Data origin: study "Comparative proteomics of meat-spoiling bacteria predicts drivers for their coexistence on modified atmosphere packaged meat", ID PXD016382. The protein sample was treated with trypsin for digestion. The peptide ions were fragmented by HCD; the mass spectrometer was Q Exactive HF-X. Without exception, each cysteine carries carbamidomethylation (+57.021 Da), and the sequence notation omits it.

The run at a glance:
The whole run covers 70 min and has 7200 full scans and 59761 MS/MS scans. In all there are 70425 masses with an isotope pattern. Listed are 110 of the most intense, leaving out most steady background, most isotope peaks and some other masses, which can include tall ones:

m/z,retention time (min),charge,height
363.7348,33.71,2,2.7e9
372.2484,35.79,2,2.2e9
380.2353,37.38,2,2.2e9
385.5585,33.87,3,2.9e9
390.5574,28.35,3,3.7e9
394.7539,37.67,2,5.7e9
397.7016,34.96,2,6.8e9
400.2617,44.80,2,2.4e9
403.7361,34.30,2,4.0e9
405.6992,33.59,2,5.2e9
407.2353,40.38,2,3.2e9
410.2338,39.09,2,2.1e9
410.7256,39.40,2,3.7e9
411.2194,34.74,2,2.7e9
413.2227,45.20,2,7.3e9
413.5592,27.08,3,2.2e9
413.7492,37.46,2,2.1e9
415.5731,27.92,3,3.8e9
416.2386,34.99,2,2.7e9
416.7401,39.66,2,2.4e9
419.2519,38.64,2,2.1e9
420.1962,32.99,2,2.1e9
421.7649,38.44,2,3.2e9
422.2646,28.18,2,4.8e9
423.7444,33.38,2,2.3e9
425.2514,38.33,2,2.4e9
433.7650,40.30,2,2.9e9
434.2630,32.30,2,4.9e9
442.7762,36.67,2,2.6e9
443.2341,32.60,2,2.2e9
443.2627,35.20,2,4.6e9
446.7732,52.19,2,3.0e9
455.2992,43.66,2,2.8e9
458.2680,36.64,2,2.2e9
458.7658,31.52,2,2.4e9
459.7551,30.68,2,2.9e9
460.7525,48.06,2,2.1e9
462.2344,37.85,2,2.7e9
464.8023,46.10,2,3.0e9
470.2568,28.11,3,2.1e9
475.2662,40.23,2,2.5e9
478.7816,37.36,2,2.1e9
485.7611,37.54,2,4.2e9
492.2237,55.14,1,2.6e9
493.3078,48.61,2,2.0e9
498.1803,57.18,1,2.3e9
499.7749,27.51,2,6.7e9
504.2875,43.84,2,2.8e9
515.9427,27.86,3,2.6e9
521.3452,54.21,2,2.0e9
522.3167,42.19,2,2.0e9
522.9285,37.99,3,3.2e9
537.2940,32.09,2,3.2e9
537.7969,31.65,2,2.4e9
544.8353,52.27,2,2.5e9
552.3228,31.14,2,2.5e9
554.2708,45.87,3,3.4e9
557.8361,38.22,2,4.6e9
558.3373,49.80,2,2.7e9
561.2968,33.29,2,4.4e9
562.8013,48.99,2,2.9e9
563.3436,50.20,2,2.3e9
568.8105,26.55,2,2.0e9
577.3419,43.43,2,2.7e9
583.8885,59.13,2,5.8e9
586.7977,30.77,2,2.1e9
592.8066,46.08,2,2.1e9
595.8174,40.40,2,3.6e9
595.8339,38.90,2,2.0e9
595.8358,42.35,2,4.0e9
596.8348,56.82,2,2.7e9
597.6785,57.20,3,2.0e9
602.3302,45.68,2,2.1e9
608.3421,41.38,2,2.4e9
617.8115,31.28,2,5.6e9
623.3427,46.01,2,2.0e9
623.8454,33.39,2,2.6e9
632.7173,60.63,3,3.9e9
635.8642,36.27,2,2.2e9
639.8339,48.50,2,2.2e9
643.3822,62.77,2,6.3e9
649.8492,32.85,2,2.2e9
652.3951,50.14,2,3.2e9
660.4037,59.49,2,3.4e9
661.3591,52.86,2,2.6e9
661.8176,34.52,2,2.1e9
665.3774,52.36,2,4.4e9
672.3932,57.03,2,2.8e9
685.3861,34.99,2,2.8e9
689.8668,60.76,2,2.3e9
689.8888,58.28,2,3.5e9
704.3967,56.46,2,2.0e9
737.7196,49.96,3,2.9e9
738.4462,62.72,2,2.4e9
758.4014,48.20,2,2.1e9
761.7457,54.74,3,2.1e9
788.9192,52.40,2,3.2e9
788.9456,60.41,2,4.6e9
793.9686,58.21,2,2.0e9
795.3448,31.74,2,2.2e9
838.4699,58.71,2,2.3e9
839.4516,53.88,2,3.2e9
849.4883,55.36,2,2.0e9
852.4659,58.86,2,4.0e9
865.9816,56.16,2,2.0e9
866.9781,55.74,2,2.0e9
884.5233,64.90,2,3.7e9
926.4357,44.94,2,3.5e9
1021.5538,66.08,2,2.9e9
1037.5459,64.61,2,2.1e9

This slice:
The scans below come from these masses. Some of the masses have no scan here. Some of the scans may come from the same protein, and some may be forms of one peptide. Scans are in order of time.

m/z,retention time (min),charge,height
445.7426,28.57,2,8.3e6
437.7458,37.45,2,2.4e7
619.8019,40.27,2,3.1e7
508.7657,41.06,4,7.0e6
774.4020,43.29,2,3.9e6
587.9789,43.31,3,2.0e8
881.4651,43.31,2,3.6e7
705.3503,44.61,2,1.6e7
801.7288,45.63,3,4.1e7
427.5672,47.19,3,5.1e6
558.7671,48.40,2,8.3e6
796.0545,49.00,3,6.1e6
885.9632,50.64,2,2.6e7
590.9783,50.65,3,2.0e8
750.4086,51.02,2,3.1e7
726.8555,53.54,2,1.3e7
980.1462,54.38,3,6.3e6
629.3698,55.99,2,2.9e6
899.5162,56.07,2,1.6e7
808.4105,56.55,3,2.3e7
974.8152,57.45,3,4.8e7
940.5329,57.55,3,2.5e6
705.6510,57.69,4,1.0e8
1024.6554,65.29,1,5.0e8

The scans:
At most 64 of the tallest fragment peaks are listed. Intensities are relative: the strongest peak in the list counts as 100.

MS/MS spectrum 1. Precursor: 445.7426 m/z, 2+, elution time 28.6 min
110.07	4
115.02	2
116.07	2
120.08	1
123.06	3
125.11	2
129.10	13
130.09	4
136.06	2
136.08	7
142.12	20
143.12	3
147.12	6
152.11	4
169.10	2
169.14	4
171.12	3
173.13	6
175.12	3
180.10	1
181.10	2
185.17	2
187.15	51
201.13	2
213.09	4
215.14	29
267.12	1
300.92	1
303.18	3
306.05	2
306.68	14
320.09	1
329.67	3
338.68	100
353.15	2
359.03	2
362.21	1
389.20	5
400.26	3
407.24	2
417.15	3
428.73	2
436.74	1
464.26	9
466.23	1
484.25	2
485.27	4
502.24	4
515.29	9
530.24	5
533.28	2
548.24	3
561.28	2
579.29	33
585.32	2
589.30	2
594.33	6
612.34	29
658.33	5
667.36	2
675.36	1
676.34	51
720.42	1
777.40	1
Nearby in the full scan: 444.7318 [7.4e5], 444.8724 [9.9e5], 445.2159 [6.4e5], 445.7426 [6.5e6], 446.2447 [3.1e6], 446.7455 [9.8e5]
Peaks accounted for: 147.12 [y1], 407.24 [y3], 464.26 [y4], 579.29 [y5], 676.34 [y6], 338.68 [y6++], 777.40 [y7], 389.20 [y7++], 215.14 [b2], 129.10 [y1-H2O], 130.09 [y1-NH3], 400.26 [y4-CH4SO], 515.29 [y5-CH4SO], 612.34 [y6-CH4SO], 306.68 [y6-CH4SO++], 466.23 [b5-H2O], 187.15 [a2], 436.74 [prec-H2O++], 213.09 [internal PN[+0.9840]], 320.09 [internal N[+0.9840]GM[+15.9949]], 417.15 [internal PN[+0.9840]GM[+15.9949]], 530.24 [internal PN[+0.9840]GM[+15.9949]I]
Putative peptide: ITPN[+0.9840]GM[+15.9949]IK 99%
Protein: Peptidase M28 (CNY62_08980, A0A1D2K8P4)

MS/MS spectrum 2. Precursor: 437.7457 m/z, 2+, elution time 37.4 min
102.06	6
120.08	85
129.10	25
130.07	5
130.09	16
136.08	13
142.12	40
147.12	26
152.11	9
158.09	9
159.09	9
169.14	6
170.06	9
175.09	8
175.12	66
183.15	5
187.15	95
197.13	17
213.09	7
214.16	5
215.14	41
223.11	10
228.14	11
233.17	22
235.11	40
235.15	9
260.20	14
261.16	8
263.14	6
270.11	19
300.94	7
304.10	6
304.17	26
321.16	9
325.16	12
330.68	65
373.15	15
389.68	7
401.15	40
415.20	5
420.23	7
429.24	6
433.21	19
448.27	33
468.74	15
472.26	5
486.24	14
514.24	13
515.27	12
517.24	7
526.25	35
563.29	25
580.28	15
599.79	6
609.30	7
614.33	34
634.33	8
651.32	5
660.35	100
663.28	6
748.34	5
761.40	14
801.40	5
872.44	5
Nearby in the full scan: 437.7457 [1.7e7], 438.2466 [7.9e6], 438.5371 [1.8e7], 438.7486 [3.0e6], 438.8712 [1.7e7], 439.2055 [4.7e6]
Against scan 1, the neutral mass is about 15.99 Da lighter. Recurring here: that scan's b2 and y1. Moved by the same mass, divided by the ion's charge: that scan's y4 to 448.27, y5 to 563.29, y6 to 660.35, y6++ to 330.68, y7 to 761.40.
Peaks accounted for: 147.12 [y1], 260.20 [y2], 448.27 [y4], 563.29 [y5], 660.35 [y6], 330.68 [y6++], 761.40 [y7], 215.14 [b2], 129.10 [y1-H2O], 130.09 [y1-NH3], 197.13 [b2-H2O], 187.15 [a2], 270.11 [internal PN[+0.9840]G], 304.10 [internal N[+0.9840]GM], 401.15 [internal PN[+0.9840]GM], 514.24 [internal PN[+0.9840]GMI]
Putative peptide: ITPN[+0.9840]GMIK 99%
Protein: Peptidase M28 (CNY62_08980, A0A1D2K8P4)

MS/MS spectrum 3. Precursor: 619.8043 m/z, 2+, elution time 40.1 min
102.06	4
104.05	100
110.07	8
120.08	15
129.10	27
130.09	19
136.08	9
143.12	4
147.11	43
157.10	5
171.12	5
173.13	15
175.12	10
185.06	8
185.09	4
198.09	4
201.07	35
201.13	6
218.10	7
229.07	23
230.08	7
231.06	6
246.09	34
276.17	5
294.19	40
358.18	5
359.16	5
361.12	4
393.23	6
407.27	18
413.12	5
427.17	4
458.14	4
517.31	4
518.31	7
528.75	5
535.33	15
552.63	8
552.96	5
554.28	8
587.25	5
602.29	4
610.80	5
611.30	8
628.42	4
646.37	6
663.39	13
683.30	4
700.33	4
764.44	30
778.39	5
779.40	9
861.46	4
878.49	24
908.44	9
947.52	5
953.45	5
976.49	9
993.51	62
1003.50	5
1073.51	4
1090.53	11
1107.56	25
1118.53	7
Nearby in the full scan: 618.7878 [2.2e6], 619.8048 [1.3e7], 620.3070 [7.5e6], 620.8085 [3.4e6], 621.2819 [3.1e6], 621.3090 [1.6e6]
Peaks accounted for: 147.11 [y1], 294.19 [y2], 407.27 [y3], 535.33 [y4], 663.39 [y5], 764.44 [y6], 878.49 [y7], 993.51 [y8], 1107.56 [y9], 554.28 [y9++], 246.09 [b2], 361.12 [b3], 129.10 [y1-H2O], 130.09 [y1-NH3], 276.17 [y2-H2O], 518.31 [y4-NH3], 646.37 [y5-NH3], 861.46 [y7-NH3], 976.49 [y8-NH3], 1090.53 [y9-NH3], 229.07 [b2-NH3], 458.14 [b4-NH3], 218.10 [a2], 610.80 [prec-H2O++], 230.08 [internal NN[+0.9840]], 358.18 [internal TQQ], 104.05 [Imm-M], 120.08 [Imm-F]
Putative peptide: MNN[+0.9840]NTQQLFK 99%
Protein: Peptidase M28 (CNY62_08980, A0A1D2K8P4)

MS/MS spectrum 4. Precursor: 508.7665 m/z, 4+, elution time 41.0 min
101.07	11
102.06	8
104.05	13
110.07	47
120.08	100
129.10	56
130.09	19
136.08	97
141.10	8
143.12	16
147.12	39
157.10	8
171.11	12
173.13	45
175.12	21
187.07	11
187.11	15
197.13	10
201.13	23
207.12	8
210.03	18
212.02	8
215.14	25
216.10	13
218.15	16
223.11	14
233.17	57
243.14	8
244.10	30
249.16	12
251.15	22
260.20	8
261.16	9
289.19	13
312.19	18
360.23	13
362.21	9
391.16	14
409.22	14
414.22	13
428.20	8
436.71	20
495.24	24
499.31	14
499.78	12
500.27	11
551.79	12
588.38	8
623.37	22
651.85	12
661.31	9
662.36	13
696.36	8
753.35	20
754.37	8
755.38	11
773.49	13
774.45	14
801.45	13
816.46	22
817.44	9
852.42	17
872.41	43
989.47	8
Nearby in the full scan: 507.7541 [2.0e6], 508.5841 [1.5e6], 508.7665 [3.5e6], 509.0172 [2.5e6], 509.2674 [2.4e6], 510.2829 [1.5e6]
Peaks accounted for: 147.12 [y1], 218.15 [y2], 289.19 [y3], 360.23 [y4], 753.35 [y7], 852.42 [y8], 495.24 [y9++], 551.79 [y10++], 651.85 [y12++], 414.22 [b3], 755.38 [b13++], 129.10 [y1-H2O], 130.09 [y1-NH3], 201.13 [y2-NH3], 249.16 [a2], 101.07 [Imm-Q], 110.07 [Imm-H], 136.08 [Imm-Y]
Putative peptide: YIHTSQSILHVDDYAAAK 99%
Protein: Peptidase M28 (CNY62_08980, A0A1D2K8P4)

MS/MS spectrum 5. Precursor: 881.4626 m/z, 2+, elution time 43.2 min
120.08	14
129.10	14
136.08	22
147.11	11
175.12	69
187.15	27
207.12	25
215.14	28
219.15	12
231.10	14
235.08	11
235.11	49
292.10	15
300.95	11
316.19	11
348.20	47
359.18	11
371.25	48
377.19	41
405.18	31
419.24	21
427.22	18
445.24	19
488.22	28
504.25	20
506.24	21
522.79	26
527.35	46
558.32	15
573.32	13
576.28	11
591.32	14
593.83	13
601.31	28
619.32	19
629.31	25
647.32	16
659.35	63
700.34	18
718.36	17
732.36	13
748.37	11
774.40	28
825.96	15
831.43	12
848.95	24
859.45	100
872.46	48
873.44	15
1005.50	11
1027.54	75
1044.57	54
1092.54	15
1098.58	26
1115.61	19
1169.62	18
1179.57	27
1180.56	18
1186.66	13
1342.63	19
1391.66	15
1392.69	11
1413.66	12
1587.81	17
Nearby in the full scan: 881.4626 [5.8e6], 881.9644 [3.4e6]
Peaks accounted for: 175.12 [y1], 371.25 [y3], 527.35 [y4], 1044.57 [y9], 522.79 [y9++], 1115.61 [y10], 593.83 [y11++], 659.35 [y12++], 774.40 [y14++], 215.14 [b2], 316.19 [b3], 445.24 [b4], 576.28 [b5], 647.32 [b6], 718.36 [b7], 1587.81 [b15], 1027.54 [y9-NH3], 1098.58 [y10-NH3], 1169.62 [y11-NH3], 427.22 [b4-H2O], 629.31 [b6-H2O], 700.34 [b7-H2O], 187.15 [a2], 619.32 [a6], 872.46 [prec-H2O++], 231.10 [internal TE], 120.08 [Imm-F]
Putative peptide: TLTEMAAPSGFERPVR 99%
Protein: Peptidase M28 (CNY62_08980, A0A1D2K8P4)
Probable co-eluting peptide: AYLAYSSSSVDIDNQK, charge 2, m/z 880.93; its peaks: 147.11 [y1], 235.11 [b2], 348.20 [b3], 419.24 [b4], 504.25 [y4], 732.36 [y6], 831.43 [y7], 1005.50 [y9], 1092.54 [y10], 1179.57 [y11], 1342.63 [y12], 1413.66 [y13]

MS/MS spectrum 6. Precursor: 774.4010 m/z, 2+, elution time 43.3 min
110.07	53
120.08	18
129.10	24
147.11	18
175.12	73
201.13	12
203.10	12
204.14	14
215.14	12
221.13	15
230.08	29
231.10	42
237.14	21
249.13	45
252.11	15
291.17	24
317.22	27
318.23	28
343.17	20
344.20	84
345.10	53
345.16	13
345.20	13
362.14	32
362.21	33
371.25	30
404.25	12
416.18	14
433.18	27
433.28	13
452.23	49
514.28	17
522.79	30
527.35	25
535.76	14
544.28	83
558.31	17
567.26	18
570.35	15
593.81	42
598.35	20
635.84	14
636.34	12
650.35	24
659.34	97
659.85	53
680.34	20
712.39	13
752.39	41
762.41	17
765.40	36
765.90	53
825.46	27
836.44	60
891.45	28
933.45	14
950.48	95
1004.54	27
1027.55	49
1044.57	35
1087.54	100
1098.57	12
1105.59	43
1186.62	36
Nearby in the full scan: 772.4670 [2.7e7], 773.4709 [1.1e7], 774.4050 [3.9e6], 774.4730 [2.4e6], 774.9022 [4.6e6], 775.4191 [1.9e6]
Compared with scan 5, this peptide measures about 214.12 Da lighter. The two peak together, so the shorter may have broken off the longer in the ion source. The peaks in common include scan 5's y1, y3, y4, y9, y9++ and y12++. Shifted by that mass: scan 5's b6 to 433.18 (b4 here).
Peaks accounted for: 175.12 [y1], 371.25 [y3], 527.35 [y4], 1044.57 [y9], 522.79 [y9++], 558.31 [y10++], 659.34 [y12++], 231.10 [b2], 362.14 [b3], 433.18 [b4], 1027.55 [y9-NH3], 514.28 [y9-NH3++], 1098.57 [y10-NH3], 650.35 [y12-H2O++], 203.10 [a2], 765.40 [prec-H2O++], 765.90 [prec-NH3++], 120.08 [Imm-F]
Putative peptide: TEMAAPSGFERPVR 99%
Protein: Peptidase M28 (CNY62_08980, A0A1D2K8P4)

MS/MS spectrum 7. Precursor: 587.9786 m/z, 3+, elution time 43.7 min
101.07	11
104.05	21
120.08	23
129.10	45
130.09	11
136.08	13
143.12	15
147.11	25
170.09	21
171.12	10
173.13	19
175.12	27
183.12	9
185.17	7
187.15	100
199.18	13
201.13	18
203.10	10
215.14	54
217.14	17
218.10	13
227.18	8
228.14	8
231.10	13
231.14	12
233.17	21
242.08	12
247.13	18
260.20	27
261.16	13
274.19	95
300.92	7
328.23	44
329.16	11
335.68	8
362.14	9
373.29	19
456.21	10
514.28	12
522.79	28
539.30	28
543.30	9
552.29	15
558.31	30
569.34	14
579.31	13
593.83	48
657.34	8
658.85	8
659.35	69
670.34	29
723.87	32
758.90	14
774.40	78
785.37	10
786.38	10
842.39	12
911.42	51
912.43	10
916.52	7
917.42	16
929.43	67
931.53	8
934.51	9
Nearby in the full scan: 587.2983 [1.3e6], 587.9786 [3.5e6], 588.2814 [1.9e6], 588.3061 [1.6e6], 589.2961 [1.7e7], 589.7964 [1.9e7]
The same neutral mass as scan 5, in a different charge state and at about the same time. Recurring here: scan 5's b2, y1, y9++, y11++, y12++ and y14++.
Peaks accounted for: 175.12 [y1], 274.19 [y2], 522.79 [y9++], 558.31 [y10++], 593.83 [y11++], 659.35 [y12++], 723.87 [y13++], 774.40 [y14++], 215.14 [b2], 514.28 [y9-NH3++], 187.15 [a2], 203.10 [internal TE-CO], 231.10 [internal TE], 362.14 [internal TEM], 104.05 [Imm-M], 120.08 [Imm-F]
Putative peptide: TLTEMAAPSGFERPVR 90%
Protein: Peptidase M28 (CNY62_08980, A0A1D2K8P4)

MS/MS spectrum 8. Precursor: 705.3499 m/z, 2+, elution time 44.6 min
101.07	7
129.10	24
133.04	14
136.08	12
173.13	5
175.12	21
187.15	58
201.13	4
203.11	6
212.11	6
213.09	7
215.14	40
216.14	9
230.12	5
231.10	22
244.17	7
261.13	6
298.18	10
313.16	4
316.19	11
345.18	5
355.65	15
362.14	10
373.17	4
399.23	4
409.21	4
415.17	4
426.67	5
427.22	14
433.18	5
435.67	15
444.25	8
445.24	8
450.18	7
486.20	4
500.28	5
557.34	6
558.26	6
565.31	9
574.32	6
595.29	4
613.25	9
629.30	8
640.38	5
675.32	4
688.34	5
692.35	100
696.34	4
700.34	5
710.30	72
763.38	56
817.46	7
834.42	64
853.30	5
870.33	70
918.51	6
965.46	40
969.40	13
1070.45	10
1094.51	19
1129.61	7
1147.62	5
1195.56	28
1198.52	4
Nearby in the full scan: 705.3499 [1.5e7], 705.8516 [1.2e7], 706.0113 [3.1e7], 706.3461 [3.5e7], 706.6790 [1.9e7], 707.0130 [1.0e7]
Against scan 5, the neutral mass is about 352.23 Da lighter. Shared peaks include scan 5's b2, b3, b4 and y1. Shifted by that mass: that scan's y9 to 692.35 (y6 here), y10 to 763.38 (y7 here).
Peaks accounted for: 175.12 [y1], 595.29 [y5], 692.35 [y6], 763.38 [y7], 834.42 [y8], 965.46 [y9], 1094.51 [y10], 1195.56 [y11], 215.14 [b2], 316.19 [b3], 445.24 [b4], 675.32 [y6-NH3], 298.18 [b3-H2O], 427.22 [b4-H2O], 558.26 [b5-H2O], 629.30 [b6-H2O], 700.34 [b7-H2O], 187.15 [a2], 696.34 [prec-H2O++], 203.11 [internal TE-CO], 213.09 [internal TE-H2O], 231.10 [internal TE], 313.16 [internal APSG], 362.14 [internal TEM], 433.18 [internal TEMA]
Putative peptide: TLTEMAAPSGFER 99%
Protein: Peptidase M28 (CNY62_08980, A0A1D2K8P4)

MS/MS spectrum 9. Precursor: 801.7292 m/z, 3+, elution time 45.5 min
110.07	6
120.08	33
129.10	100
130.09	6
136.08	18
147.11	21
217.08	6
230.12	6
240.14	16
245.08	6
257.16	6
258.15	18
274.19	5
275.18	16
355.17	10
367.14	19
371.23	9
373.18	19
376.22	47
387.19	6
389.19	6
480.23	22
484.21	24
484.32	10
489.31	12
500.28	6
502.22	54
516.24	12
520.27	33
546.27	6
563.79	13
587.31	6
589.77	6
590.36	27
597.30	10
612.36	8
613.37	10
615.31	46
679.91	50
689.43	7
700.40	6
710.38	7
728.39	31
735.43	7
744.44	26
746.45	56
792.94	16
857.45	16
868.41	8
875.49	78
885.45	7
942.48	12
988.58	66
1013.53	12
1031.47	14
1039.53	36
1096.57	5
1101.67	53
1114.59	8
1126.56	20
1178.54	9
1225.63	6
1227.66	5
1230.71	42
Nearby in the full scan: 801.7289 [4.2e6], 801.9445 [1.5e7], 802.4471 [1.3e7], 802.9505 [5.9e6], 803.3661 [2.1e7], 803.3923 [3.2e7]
Peaks accounted for: 147.11 [y1], 612.36 [y6], 885.45 [y9], 942.48 [y10], 1039.53 [y11], 520.27 [y11++], 1126.56 [y12], 563.79 [y12++], 1225.63 [y13], 367.14 [b3], 480.23 [b4], 868.41 [b7], 1031.47 [b8], 516.24 [b8++], 1178.54 [b9], 589.77 [b9++], 129.10 [y1-H2O], 130.09 [y1-NH3], 230.12 [internal AGT], 240.14 [internal GTV-H2O], 258.15 [internal GTV], 389.19 [internal PYQ], 110.07 [Imm-H], 120.08 [Imm-F], 136.08 [Imm-Y]
Putative peptide: DNHIPYQYFVSPGGTDAGTVHK 99%
Protein: Peptidase M28 (CNY62_08980, A0A1D2K8P4)

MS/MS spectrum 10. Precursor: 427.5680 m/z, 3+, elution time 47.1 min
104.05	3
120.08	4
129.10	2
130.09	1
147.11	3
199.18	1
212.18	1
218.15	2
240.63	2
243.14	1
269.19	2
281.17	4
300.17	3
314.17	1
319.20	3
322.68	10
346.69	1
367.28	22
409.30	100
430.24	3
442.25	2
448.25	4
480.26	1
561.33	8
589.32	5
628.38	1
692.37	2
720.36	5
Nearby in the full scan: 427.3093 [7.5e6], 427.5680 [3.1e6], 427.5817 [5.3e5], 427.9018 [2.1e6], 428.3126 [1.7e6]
Peaks accounted for: 147.11 [y1], 218.15 [y2], 319.20 [y3], 448.25 [y4], 561.33 [y5], 281.17 [y5++], 692.37 [y6], 346.69 [y6++], 442.25 [b4], 589.32 [b5], 720.36 [b6], 129.10 [y1-H2O], 130.09 [y1-NH3], 430.24 [y4-H2O], 104.05 [Imm-M], 120.08 [Imm-F]
Putative peptide: GLRDFMLETAK 99%
Protein: Peptidase M28 (CNY62_08980, A0A1D2K8P4)

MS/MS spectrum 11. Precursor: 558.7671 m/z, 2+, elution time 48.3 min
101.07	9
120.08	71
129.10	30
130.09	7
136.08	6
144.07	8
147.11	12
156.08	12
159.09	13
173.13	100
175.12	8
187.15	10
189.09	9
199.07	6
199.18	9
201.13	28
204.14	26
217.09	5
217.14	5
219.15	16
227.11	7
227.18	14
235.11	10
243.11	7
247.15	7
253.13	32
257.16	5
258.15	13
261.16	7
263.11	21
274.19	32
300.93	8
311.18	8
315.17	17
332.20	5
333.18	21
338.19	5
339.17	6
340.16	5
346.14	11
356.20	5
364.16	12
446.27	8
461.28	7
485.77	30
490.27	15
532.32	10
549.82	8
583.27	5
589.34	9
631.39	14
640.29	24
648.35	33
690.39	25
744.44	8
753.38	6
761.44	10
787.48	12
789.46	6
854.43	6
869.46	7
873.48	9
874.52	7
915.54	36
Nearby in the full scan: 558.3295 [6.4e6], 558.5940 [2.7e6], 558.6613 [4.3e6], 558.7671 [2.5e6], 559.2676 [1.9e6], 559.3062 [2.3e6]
Peaks accounted for: 156.08 [y1], 253.13 [y2], 583.27 [y5], 640.29 [y6], 753.38 [y7], 854.43 [y8], 263.11 [b2], 364.16 [b3], 346.14 [b3-H2O], 120.08 [Imm-F], 159.09 [Imm-W]
Putative peptide: FDTLGGWSPH 99%
Protein: Peptidase M28 (CNY62_08980, A0A1D2K8P4)

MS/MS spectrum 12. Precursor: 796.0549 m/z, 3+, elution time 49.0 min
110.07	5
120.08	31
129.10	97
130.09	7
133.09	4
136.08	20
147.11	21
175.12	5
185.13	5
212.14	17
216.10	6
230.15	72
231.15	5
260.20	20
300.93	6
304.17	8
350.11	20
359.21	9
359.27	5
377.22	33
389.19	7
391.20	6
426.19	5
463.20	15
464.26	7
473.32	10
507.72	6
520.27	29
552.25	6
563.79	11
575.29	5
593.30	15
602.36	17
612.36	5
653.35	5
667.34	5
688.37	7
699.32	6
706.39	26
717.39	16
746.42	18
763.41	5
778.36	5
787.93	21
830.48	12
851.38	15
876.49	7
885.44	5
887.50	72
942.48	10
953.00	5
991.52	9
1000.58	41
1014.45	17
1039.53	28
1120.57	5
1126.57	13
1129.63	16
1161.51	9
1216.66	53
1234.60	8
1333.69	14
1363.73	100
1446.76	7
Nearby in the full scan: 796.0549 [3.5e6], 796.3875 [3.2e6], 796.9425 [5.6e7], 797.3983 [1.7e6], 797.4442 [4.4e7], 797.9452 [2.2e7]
Peaks accounted for: 147.11 [y1], 612.36 [y6], 942.48 [y10], 1039.53 [y11], 520.27 [y11++], 1126.57 [y12], 563.79 [y12++], 350.11 [b3], 463.20 [b4], 851.38 [b7], 426.19 [b7++], 1014.45 [b8], 507.72 [b8++], 1161.51 [b9], 129.10 [y1-H2O], 130.09 [y1-NH3], 216.10 [internal GGT], 389.19 [internal PYQ], 552.25 [internal PYQY], 699.32 [internal PYQYF], 110.07 [Imm-H], 120.08 [Imm-F], 136.08 [Imm-Y]
Putative peptide: DN[-17.0265]HIPYQYFVSPGGTDAGTVHK 40%
Protein: Peptidase M28 (CNY62_08980, A0A1D2K8P4), if the peptide is right

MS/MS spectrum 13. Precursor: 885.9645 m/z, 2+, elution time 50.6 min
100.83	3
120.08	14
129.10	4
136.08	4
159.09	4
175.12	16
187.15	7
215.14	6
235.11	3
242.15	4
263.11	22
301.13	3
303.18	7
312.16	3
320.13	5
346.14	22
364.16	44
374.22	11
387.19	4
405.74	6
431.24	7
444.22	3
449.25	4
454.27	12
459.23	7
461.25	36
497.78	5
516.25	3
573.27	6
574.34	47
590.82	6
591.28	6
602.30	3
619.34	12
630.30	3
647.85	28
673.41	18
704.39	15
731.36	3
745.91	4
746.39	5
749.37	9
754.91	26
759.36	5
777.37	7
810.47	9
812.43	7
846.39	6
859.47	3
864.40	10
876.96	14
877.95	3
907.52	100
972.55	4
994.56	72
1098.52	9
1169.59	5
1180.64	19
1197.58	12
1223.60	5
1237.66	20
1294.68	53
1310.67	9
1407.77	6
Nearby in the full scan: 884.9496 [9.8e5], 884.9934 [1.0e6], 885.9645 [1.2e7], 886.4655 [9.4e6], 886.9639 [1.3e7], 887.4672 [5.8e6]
Against scan 11, this peptide measures about 654.39 Da heavier. Shared peaks include scan 11's b2 and b3. Shifted by that mass: that scan's y1 to 810.47 (y7 here), y2 to 907.52 (y8 here), y5 to 1237.66 (y11 here), y6 to 1294.68 (y12 here), y7 to 1407.77 (y13 here).
Peaks accounted for: 175.12 [y1], 303.18 [y2], 374.22 [y3], 461.25 [y4], 574.34 [y5], 673.41 [y6], 810.47 [y7], 907.52 [y8], 454.27 [y8++], 994.56 [y9], 497.78 [y9++], 1180.64 [y10], 590.82 [y10++], 1237.66 [y11], 619.34 [y11++], 1294.68 [y12], 647.85 [y12++], 1407.77 [y13], 704.39 [y13++], 754.91 [y14++], 812.43 [y15++], 263.11 [b2], 364.16 [b3], 591.28 [b6], 777.37 [b7], 864.40 [b8], 1098.52 [b10], 1197.58 [b11], 1310.67 [b12], 745.91 [y14-H2O++], 746.39 [y14-NH3++], 346.14 [b3-H2O], 459.23 [b4-H2O], 516.25 [b5-H2O], 573.27 [b6-H2O], 759.36 [b7-H2O], 846.39 [b8-H2O], 235.11 [a2], 749.37 [a7], 1169.59 [a11], 876.96 [prec-H2O++], 187.15 [internal TL-CO], 215.14 [internal TL], 301.13 [internal GGW], 387.19 [internal DTLG], 120.08 [Imm-F], 159.09 [Imm-W]
Putative peptide: FDTLGGWSPHVLSAQR 99%
Protein: Peptidase M28 (CNY62_08980, A0A1D2K8P4)

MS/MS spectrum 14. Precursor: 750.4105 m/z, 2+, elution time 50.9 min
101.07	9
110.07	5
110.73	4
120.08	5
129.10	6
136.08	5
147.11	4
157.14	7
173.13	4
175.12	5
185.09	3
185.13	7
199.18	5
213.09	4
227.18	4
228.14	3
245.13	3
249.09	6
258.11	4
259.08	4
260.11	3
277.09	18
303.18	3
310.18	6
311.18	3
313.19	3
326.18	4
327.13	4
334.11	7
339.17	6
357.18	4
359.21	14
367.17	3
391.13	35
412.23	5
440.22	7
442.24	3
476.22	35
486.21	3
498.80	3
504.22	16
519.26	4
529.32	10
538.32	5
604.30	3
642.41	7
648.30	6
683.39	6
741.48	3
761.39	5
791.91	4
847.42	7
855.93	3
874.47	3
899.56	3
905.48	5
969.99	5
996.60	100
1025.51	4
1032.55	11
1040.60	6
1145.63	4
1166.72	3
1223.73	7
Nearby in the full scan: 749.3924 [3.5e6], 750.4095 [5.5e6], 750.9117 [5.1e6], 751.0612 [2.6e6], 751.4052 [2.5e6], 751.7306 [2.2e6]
Peaks accounted for: 175.12 [y1], 359.21 [y3], 529.32 [y5], 642.41 [y6], 741.48 [y7], 996.60 [y10], 498.80 [y10++], 1223.73 [y13], 277.09 [b2], 334.11 [b3], 391.13 [b4], 504.22 [b5], 213.09 [b2-CH4SO], 259.08 [b2-H2O], 327.13 [b4-CH4SO], 440.22 [b5-CH4SO], 486.21 [b5-H2O], 249.09 [a2], 476.22 [a5], 185.09 [internal PS], 228.14 [internal GGI], 357.18 [internal EGGI]
Putative peptide: M[+15.9949]EGGIPSAVIGLPSR 99%
Protein: Peptidase M28 (CNY62_08980, A0A1D2K8P4)
Probable co-eluting peptide: LAQEVQGNEHISALIESEQR, charge 3, m/z 751.06; its peaks: 185.13 [b2], 303.18 [y2], 313.19 [b3], 442.24 [b4], 519.26 [y4], 648.30 [y5], 761.39 [y6], 874.47 [y7], 1032.55 [y9], 1145.63 [y10]

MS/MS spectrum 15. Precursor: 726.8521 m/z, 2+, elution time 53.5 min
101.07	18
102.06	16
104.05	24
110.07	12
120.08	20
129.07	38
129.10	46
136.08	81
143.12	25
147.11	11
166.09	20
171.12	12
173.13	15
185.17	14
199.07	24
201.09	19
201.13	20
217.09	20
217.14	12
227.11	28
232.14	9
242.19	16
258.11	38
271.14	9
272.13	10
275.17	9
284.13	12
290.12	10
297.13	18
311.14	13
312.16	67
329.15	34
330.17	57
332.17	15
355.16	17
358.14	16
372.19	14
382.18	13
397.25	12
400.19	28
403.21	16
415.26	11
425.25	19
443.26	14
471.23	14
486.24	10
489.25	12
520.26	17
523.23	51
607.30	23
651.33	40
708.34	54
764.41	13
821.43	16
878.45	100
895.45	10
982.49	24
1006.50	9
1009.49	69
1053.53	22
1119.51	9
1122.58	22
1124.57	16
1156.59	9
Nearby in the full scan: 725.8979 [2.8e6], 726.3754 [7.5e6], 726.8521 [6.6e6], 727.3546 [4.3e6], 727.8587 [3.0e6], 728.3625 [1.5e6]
Peaks accounted for: 166.09 [y1], 297.13 [y2], 523.23 [y4], 651.33 [y5], 764.41 [y6], 895.45 [y7], 982.49 [y8], 1053.53 [y9], 1124.57 [y10], 129.07 [b2], 258.11 [b3], 329.15 [b4], 400.19 [b5], 471.23 [b6], 1156.59 [b12], 311.14 [b4-H2O], 382.18 [b5-H2O], 101.07 [a2], 372.19 [a5], 272.13 [internal AEA], 290.12 [internal ASM], 332.17 [internal SMI], 403.21 [internal ASMI], 486.24 [internal KPEM], 102.06 [Imm-E], 104.05 [Imm-M], 120.08 [Imm-F]
Putative peptide: GAEAAASMIKPEMF 90%
Protein: Peptidase M28 (CNY62_08980, A0A1D2K8P4)

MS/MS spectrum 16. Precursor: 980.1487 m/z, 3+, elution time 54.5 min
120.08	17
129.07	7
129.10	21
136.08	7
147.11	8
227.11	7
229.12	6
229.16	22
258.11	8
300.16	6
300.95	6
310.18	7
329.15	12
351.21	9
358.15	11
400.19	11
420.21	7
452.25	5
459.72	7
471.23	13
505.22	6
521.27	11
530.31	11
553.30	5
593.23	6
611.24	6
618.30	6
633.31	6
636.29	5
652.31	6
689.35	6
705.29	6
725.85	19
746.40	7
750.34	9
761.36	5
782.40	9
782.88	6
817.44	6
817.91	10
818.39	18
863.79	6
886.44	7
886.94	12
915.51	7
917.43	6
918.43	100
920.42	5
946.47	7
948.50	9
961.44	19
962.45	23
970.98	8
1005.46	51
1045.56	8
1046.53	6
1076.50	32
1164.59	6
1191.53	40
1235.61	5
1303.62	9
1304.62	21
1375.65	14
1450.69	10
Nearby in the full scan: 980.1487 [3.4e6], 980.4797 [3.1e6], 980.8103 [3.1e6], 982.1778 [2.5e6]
Against scan 15, the neutral mass is about 1485.73 Da heavier. Recurring here: that scan's b2, b3, b4, b5 and b6.
Peaks accounted for: 147.11 [y1], 420.21 [y4], 521.27 [y5], 636.29 [y6], 750.34 [y7], 918.43 [y9], 459.72 [y9++], 1005.46 [y10], 1076.50 [y11], 1191.53 [y12], 1304.62 [y13], 1375.65 [y14], 129.07 [b2], 258.11 [b3], 329.15 [b4], 400.19 [b5], 471.23 [b6], 946.47 [b10], 1303.62 [b13], 652.31 [b13++], 1450.69 [b14], 725.85 [b14++], 782.40 [b15++], 817.91 [b16++], 129.10 [y1-H2O], 227.11 [internal PE], 229.12 [internal LD], 300.16 [internal ALD], 358.15 [internal PEM], 505.22 [internal PEMF], 689.35 [internal PEMFIA], 120.08 [Imm-F]
Putative peptide: GAEAAASM[+15.9949]IKPEMFIALDASPANDTTGDK 95%
Protein: Peptidase M28 (CNY62_08980, A0A1D2K8P4)

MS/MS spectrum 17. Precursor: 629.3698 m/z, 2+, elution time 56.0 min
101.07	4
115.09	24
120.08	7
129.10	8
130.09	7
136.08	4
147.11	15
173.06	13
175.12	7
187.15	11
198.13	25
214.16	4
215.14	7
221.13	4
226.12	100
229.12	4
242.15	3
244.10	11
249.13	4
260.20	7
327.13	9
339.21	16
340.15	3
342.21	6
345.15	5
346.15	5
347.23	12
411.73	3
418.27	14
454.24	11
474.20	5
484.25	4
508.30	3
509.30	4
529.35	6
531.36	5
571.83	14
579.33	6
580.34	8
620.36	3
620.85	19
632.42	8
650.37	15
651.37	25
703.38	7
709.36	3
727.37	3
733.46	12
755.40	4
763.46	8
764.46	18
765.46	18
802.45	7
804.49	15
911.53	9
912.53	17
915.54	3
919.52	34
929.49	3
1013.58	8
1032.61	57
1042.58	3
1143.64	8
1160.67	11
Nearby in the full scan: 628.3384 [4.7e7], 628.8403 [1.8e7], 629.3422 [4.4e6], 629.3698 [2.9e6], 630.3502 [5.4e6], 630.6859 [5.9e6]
Peaks accounted for: 147.11 [y1], 260.20 [y2], 347.23 [y3], 418.27 [y4], 531.36 [y5], 733.46 [y7], 804.49 [y8], 919.52 [y9], 1032.61 [y10], 1160.67 [y11], 226.12 [b2], 339.21 [b3], 454.24 [b4], 727.37 [b7], 129.10 [y1-H2O], 130.09 [y1-NH3], 1143.64 [y11-NH3], 571.83 [y11-H2O++], 709.36 [b7-H2O], 198.13 [a2], 620.36 [prec-H2O++], 620.85 [prec-NH3++], 187.15 [internal TI-CO], 214.16 [internal QL-CO], 215.14 [internal TI], 229.12 [internal LD], 242.15 [internal QL], 101.07 [Imm-Q]
Putative peptide: PQLDATTIASIK 99%
Protein: Peptidase M28 (CNY62_08980, A0A1D2K8P4)

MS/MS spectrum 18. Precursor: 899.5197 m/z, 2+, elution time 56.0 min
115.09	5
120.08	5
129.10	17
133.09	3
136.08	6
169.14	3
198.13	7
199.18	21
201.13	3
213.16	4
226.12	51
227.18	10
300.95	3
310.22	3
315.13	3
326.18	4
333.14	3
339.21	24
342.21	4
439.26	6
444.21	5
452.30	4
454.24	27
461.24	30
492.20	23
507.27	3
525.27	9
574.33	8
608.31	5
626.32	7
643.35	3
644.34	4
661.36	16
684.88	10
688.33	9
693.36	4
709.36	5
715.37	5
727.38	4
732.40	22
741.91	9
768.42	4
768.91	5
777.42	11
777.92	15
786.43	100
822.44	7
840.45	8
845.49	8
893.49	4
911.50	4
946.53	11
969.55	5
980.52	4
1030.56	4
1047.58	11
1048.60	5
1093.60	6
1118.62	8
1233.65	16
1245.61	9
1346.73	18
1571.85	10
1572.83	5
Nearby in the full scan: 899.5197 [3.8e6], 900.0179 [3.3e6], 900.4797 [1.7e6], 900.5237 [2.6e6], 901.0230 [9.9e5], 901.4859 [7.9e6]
Peaks accounted for: 333.14 [y3], 461.24 [y4], 574.33 [y5], 661.36 [y6], 732.40 [y7], 845.49 [y8], 946.53 [y9], 1047.58 [y10], 1118.62 [y11], 1233.65 [y12], 1346.73 [y13], 1571.85 [y15], 786.43 [y15++], 227.18 [b2], 452.30 [b4], 315.13 [y3-H2O], 444.21 [y4-NH3], 643.35 [y6-H2O], 644.34 [y6-NH3], 715.37 [y7-NH3], 1030.56 [y10-NH3], 777.42 [y15-H2O++], 777.92 [y15-NH3++], 199.18 [a2], 198.13 [internal PQ-CO], 201.13 [internal SI], 226.12 [internal PQ], 339.21 [internal LPQ], 454.24 [internal PQLD], 525.27 [internal PQLDA], 626.32 [internal PQLDAT]
Putative peptide: LLPQLDATTIASIKENA 99%
Protein: Peptidase M28 (CNY62_08980, A0A1D2K8P4)

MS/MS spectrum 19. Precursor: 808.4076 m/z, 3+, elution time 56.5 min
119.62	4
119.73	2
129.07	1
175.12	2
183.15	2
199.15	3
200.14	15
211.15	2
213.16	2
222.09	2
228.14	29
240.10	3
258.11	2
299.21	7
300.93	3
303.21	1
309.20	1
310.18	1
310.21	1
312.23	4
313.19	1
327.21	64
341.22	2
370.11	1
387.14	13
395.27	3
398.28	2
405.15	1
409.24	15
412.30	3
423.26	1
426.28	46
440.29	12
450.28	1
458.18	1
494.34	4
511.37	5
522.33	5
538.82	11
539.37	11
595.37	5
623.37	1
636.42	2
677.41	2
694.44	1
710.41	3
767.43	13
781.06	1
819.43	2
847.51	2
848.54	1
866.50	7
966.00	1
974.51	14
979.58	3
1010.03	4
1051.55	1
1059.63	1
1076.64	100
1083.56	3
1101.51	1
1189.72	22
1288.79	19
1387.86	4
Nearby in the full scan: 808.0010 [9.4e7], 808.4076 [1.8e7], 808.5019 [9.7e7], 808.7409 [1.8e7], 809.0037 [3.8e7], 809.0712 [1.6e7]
Peaks accounted for: 303.21 [y3], 450.28 [y4], 677.41 [y7], 847.51 [y9], 819.43 [y15++], 974.51 [y18++], 1010.03 [y19++], 1083.56 [y20++], 258.11 [b2], 405.15 [b3], 966.00 [y18-NH3++], 1051.55 [y20-CH4SO++], 240.10 [b2-H2O], 387.14 [b3-H2O], 458.18 [b4-H2O]
Putative peptide: EQM[+15.9949]APNVDRFEQDGLGGLFGVK 90%
Protein: Peptidase M28 (CNY62_08980, A0A1D2K8P4)
Probable co-eluting peptide: NLVVLPIVGSTIPHR, charge 2, m/z 808.00; its peaks: 175.12 [y1], 228.14 [b2], 327.21 [b3], 409.24 [y3], 426.28 [b4], 623.37 [y5], 636.42 [b6], 710.41 [y6], 767.43 [y7], 866.50 [y8], 979.58 [y9], 1076.64 [y10], 1189.72 [y11], 1288.79 [y12], 1387.86 [y13]

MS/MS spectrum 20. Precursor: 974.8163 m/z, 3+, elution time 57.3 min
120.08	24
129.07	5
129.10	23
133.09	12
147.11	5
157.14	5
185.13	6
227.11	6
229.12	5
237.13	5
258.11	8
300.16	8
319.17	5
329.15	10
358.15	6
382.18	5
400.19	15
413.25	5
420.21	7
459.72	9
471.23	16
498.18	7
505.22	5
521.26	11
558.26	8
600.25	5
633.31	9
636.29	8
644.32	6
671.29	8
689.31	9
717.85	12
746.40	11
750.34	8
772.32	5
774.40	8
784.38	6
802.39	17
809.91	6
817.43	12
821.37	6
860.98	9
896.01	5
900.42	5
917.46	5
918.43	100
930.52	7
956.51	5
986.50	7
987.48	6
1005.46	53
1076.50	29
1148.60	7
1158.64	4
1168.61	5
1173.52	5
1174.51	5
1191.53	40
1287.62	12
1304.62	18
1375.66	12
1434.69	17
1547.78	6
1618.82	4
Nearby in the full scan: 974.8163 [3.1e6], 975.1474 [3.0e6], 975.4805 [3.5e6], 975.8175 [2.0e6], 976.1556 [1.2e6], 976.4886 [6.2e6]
Against scan 16, the neutral mass is about 16.00 Da lighter. Recurring here: scan 16's y7, y9, y9++, y10, y11, y12, y13 and y14. Shifted by that mass, divided by the ion's charge: that scan's b13 to 1287.62, b13++ to 644.32, b14 to 1434.69, b14++ to 717.85, b15++ to 774.40.
Peaks accounted for: 147.11 [y1], 319.17 [y3], 420.21 [y4], 521.26 [y5], 636.29 [y6], 750.34 [y7], 821.37 [y8], 918.43 [y9], 459.72 [y9++], 1005.46 [y10], 1076.50 [y11], 1191.53 [y12], 1304.62 [y13], 1375.66 [y14], 129.07 [b2], 258.11 [b3], 329.15 [b4], 400.19 [b5], 471.23 [b6], 558.26 [b7], 689.31 [b8], 802.39 [b9], 1287.62 [b13], 644.32 [b13++], 1434.69 [b14], 717.85 [b14++], 1547.78 [b15], 774.40 [b15++], 1618.82 [b16], 809.91 [b16++], 129.10 [y1-H2O], 900.42 [y9-H2O], 1173.52 [y12-H2O], 1174.51 [y12-NH3], 382.18 [b5-H2O], 671.29 [b8-H2O], 784.38 [b9-H2O], 157.14 [internal IA-CO], 185.13 [internal IA], 227.11 [internal PE], 229.12 [internal LD], 300.16 [internal ALD], 358.15 [internal PEM], 505.22 [internal PEMF], 120.08 [Imm-F]
Putative peptide: GAEAAASMIKPEMFIALDASPANDTTGDK 99%
Protein: Peptidase M28 (CNY62_08980, A0A1D2K8P4)

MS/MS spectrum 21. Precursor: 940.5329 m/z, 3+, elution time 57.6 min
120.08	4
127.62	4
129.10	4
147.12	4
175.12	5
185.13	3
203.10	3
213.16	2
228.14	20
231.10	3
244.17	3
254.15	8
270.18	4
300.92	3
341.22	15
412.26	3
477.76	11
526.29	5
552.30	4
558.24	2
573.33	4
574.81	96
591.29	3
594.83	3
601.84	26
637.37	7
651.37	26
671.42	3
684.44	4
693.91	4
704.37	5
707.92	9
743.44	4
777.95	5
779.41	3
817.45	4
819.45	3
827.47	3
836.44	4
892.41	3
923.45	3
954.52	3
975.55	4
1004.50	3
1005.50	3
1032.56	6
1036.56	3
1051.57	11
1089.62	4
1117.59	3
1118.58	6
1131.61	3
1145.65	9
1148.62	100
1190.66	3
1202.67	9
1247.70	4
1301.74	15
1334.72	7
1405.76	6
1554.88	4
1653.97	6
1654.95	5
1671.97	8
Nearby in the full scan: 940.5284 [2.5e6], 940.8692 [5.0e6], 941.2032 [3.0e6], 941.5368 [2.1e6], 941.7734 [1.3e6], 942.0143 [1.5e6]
Peaks accounted for: 175.12 [y1], 591.29 [y5], 704.37 [y6], 817.45 [y7], 954.52 [y8], 477.76 [y8++], 1051.57 [y9], 526.29 [y9++], 1148.62 [y10], 574.81 [y10++], 1247.70 [y11], 1334.72 [y12], 1405.76 [y13], 1089.62 [y21++], 1190.66 [y23++], 228.14 [b2], 341.22 [b3], 779.41 [b7], 836.44 [b8], 1032.56 [b10], 1145.65 [b11], 573.33 [b11++], 1202.67 [b12], 601.84 [b12++], 1301.74 [b13], 651.37 [b13++], 707.92 [b14++], 743.44 [b15++], 1671.97 [b17], 1554.88 [b16-H2O], 777.95 [b16-H2O++], 1654.95 [b17-NH3], 185.13 [internal IA], 213.16 [internal IV], 254.15 [internal GPV], 270.18 [internal VIG]
Putative peptide: VQIVSDHGPVIGVIASVPPHLLSEAER 99%
Protein: Peptidase M28 (CNY62_08980, A0A1D2K8P4)

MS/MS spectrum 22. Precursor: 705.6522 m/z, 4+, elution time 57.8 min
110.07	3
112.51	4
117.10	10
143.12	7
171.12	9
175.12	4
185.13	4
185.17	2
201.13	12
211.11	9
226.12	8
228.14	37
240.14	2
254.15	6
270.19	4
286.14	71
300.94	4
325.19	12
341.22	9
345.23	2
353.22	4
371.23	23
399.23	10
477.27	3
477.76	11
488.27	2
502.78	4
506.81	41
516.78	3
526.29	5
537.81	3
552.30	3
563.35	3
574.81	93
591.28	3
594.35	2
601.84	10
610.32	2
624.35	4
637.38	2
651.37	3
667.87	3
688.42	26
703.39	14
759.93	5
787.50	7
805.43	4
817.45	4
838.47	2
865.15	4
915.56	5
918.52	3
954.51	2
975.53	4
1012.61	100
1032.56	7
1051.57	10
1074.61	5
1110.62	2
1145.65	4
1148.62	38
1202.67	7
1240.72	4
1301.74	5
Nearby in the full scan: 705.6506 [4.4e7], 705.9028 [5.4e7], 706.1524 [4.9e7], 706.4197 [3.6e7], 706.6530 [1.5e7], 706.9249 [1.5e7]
The same neutral mass as scan 21, in a different charge state and at about the same time. The peaks in common include that scan's y5, y7, y8, y8++, y9, y9++, y10 and y10++.
Peaks accounted for: 175.12 [y1], 591.28 [y5], 817.45 [y7], 954.51 [y8], 477.76 [y8++], 1051.57 [y9], 526.29 [y9++], 1148.62 [y10], 574.81 [y10++], 624.35 [y11++], 667.87 [y12++], 703.39 [y13++], 759.93 [y14++], 228.14 [b2], 341.22 [b3], 1032.56 [b10], 516.78 [b10++], 1145.65 [b11], 1202.67 [b12], 601.84 [b12++], 1301.74 [b13], 651.37 [b13++], 211.11 [b2-NH3], 185.13 [internal IA], 201.13 [internal LS], 254.15 [internal GPV], 270.19 [internal VIG], 371.23 [internal VIAS], 110.07 [Imm-H]
Putative peptide: VQIVSDHGPVIGVIASVPPHLLSEAER 99%
Protein: Peptidase M28 (CNY62_08980, A0A1D2K8P4)
Probable co-eluting peptide: AVDIPQVPFVAVR, charge 2, m/z 705.92; its peaks: 171.12 [b2], 286.14 [b3], 345.23 [y3], 399.23 [b4], 688.42 [y6], 787.50 [y7], 915.56 [y8], 1012.61 [y9], 1240.72 [y11]

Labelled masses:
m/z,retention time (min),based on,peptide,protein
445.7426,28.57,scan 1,ITPN[+0.9840]GM[+15.9949]IK,Peptidase M28 (A0A1D2K8P4)
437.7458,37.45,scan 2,ITPN[+0.9840]GMIK,Peptidase M28 (A0A1D2K8P4)
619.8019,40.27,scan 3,MNN[+0.9840]NTQQLFK,Peptidase M28 (A0A1D2K8P4)
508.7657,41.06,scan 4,YIHTSQSILHVDDYAAAK,Peptidase M28 (A0A1D2K8P4)
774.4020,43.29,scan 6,TEMAAPSGFERPVR,Peptidase M28 (A0A1D2K8P4)
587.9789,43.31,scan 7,TLTEMAAPSGFERPVR,Peptidase M28 (A0A1D2K8P4)
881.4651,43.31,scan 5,TLTEMAAPSGFERPVR,Peptidase M28 (A0A1D2K8P4)
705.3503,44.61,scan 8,TLTEMAAPSGFER,Peptidase M28 (A0A1D2K8P4)
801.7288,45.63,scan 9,DNHIPYQYFVSPGGTDAGTVHK,Peptidase M28 (A0A1D2K8P4)
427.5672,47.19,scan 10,GLRDFMLETAK,Peptidase M28 (A0A1D2K8P4)
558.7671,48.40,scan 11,FDTLGGWSPH,Peptidase M28 (A0A1D2K8P4)
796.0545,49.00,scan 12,DN[-17.0265]HIPYQYFVSPGGTDAGTVHK (only a guess),"Peptidase M28 (A0A1D2K8P4), if the peptide is right"
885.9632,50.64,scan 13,FDTLGGWSPHVLSAQR,Peptidase M28 (A0A1D2K8P4)
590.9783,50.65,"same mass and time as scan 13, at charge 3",FDTLGGWSPHVLSAQR,Peptidase M28 (A0A1D2K8P4)
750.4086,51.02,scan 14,M[+15.9949]EGGIPSAVIGLPSR,Peptidase M28 (A0A1D2K8P4)
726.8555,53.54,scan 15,GAEAAASMIKPEMF,Peptidase M28 (A0A1D2K8P4)
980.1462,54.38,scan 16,GAEAAASM[+15.9949]IKPEMFIALDASPANDTTGDK,Peptidase M28 (A0A1D2K8P4)
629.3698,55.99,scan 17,PQLDATTIASIK,Peptidase M28 (A0A1D2K8P4)
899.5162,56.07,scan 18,LLPQLDATTIASIKENA,Peptidase M28 (A0A1D2K8P4)
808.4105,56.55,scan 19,EQM[+15.9949]APNVDRFEQDGLGGLFGVK,Peptidase M28 (A0A1D2K8P4)
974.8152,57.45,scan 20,GAEAAASMIKPEMFIALDASPANDTTGDK,Peptidase M28 (A0A1D2K8P4)
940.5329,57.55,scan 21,VQIVSDHGPVIGVIASVPPHLLSEAER,Peptidase M28 (A0A1D2K8P4)
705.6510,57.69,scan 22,VQIVSDHGPVIGVIASVPPHLLSEAER,Peptidase M28 (A0A1D2K8P4)
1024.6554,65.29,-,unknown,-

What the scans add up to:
- Scans 1, 2, 3, 4, 5, 6, 7, 8, 9, 10, 11, 13, 14, 15, 16, 17, 18, 19, 20, 21 and 22: 17 peptides of Peptidase M28 (CNY62_08980, A0A1D2K8P4). These scans cover residues 1-26, 31-52, 76-126, 218-246, 270-335 and 341-357 of its 357 residues. Scan 12 may belong here too.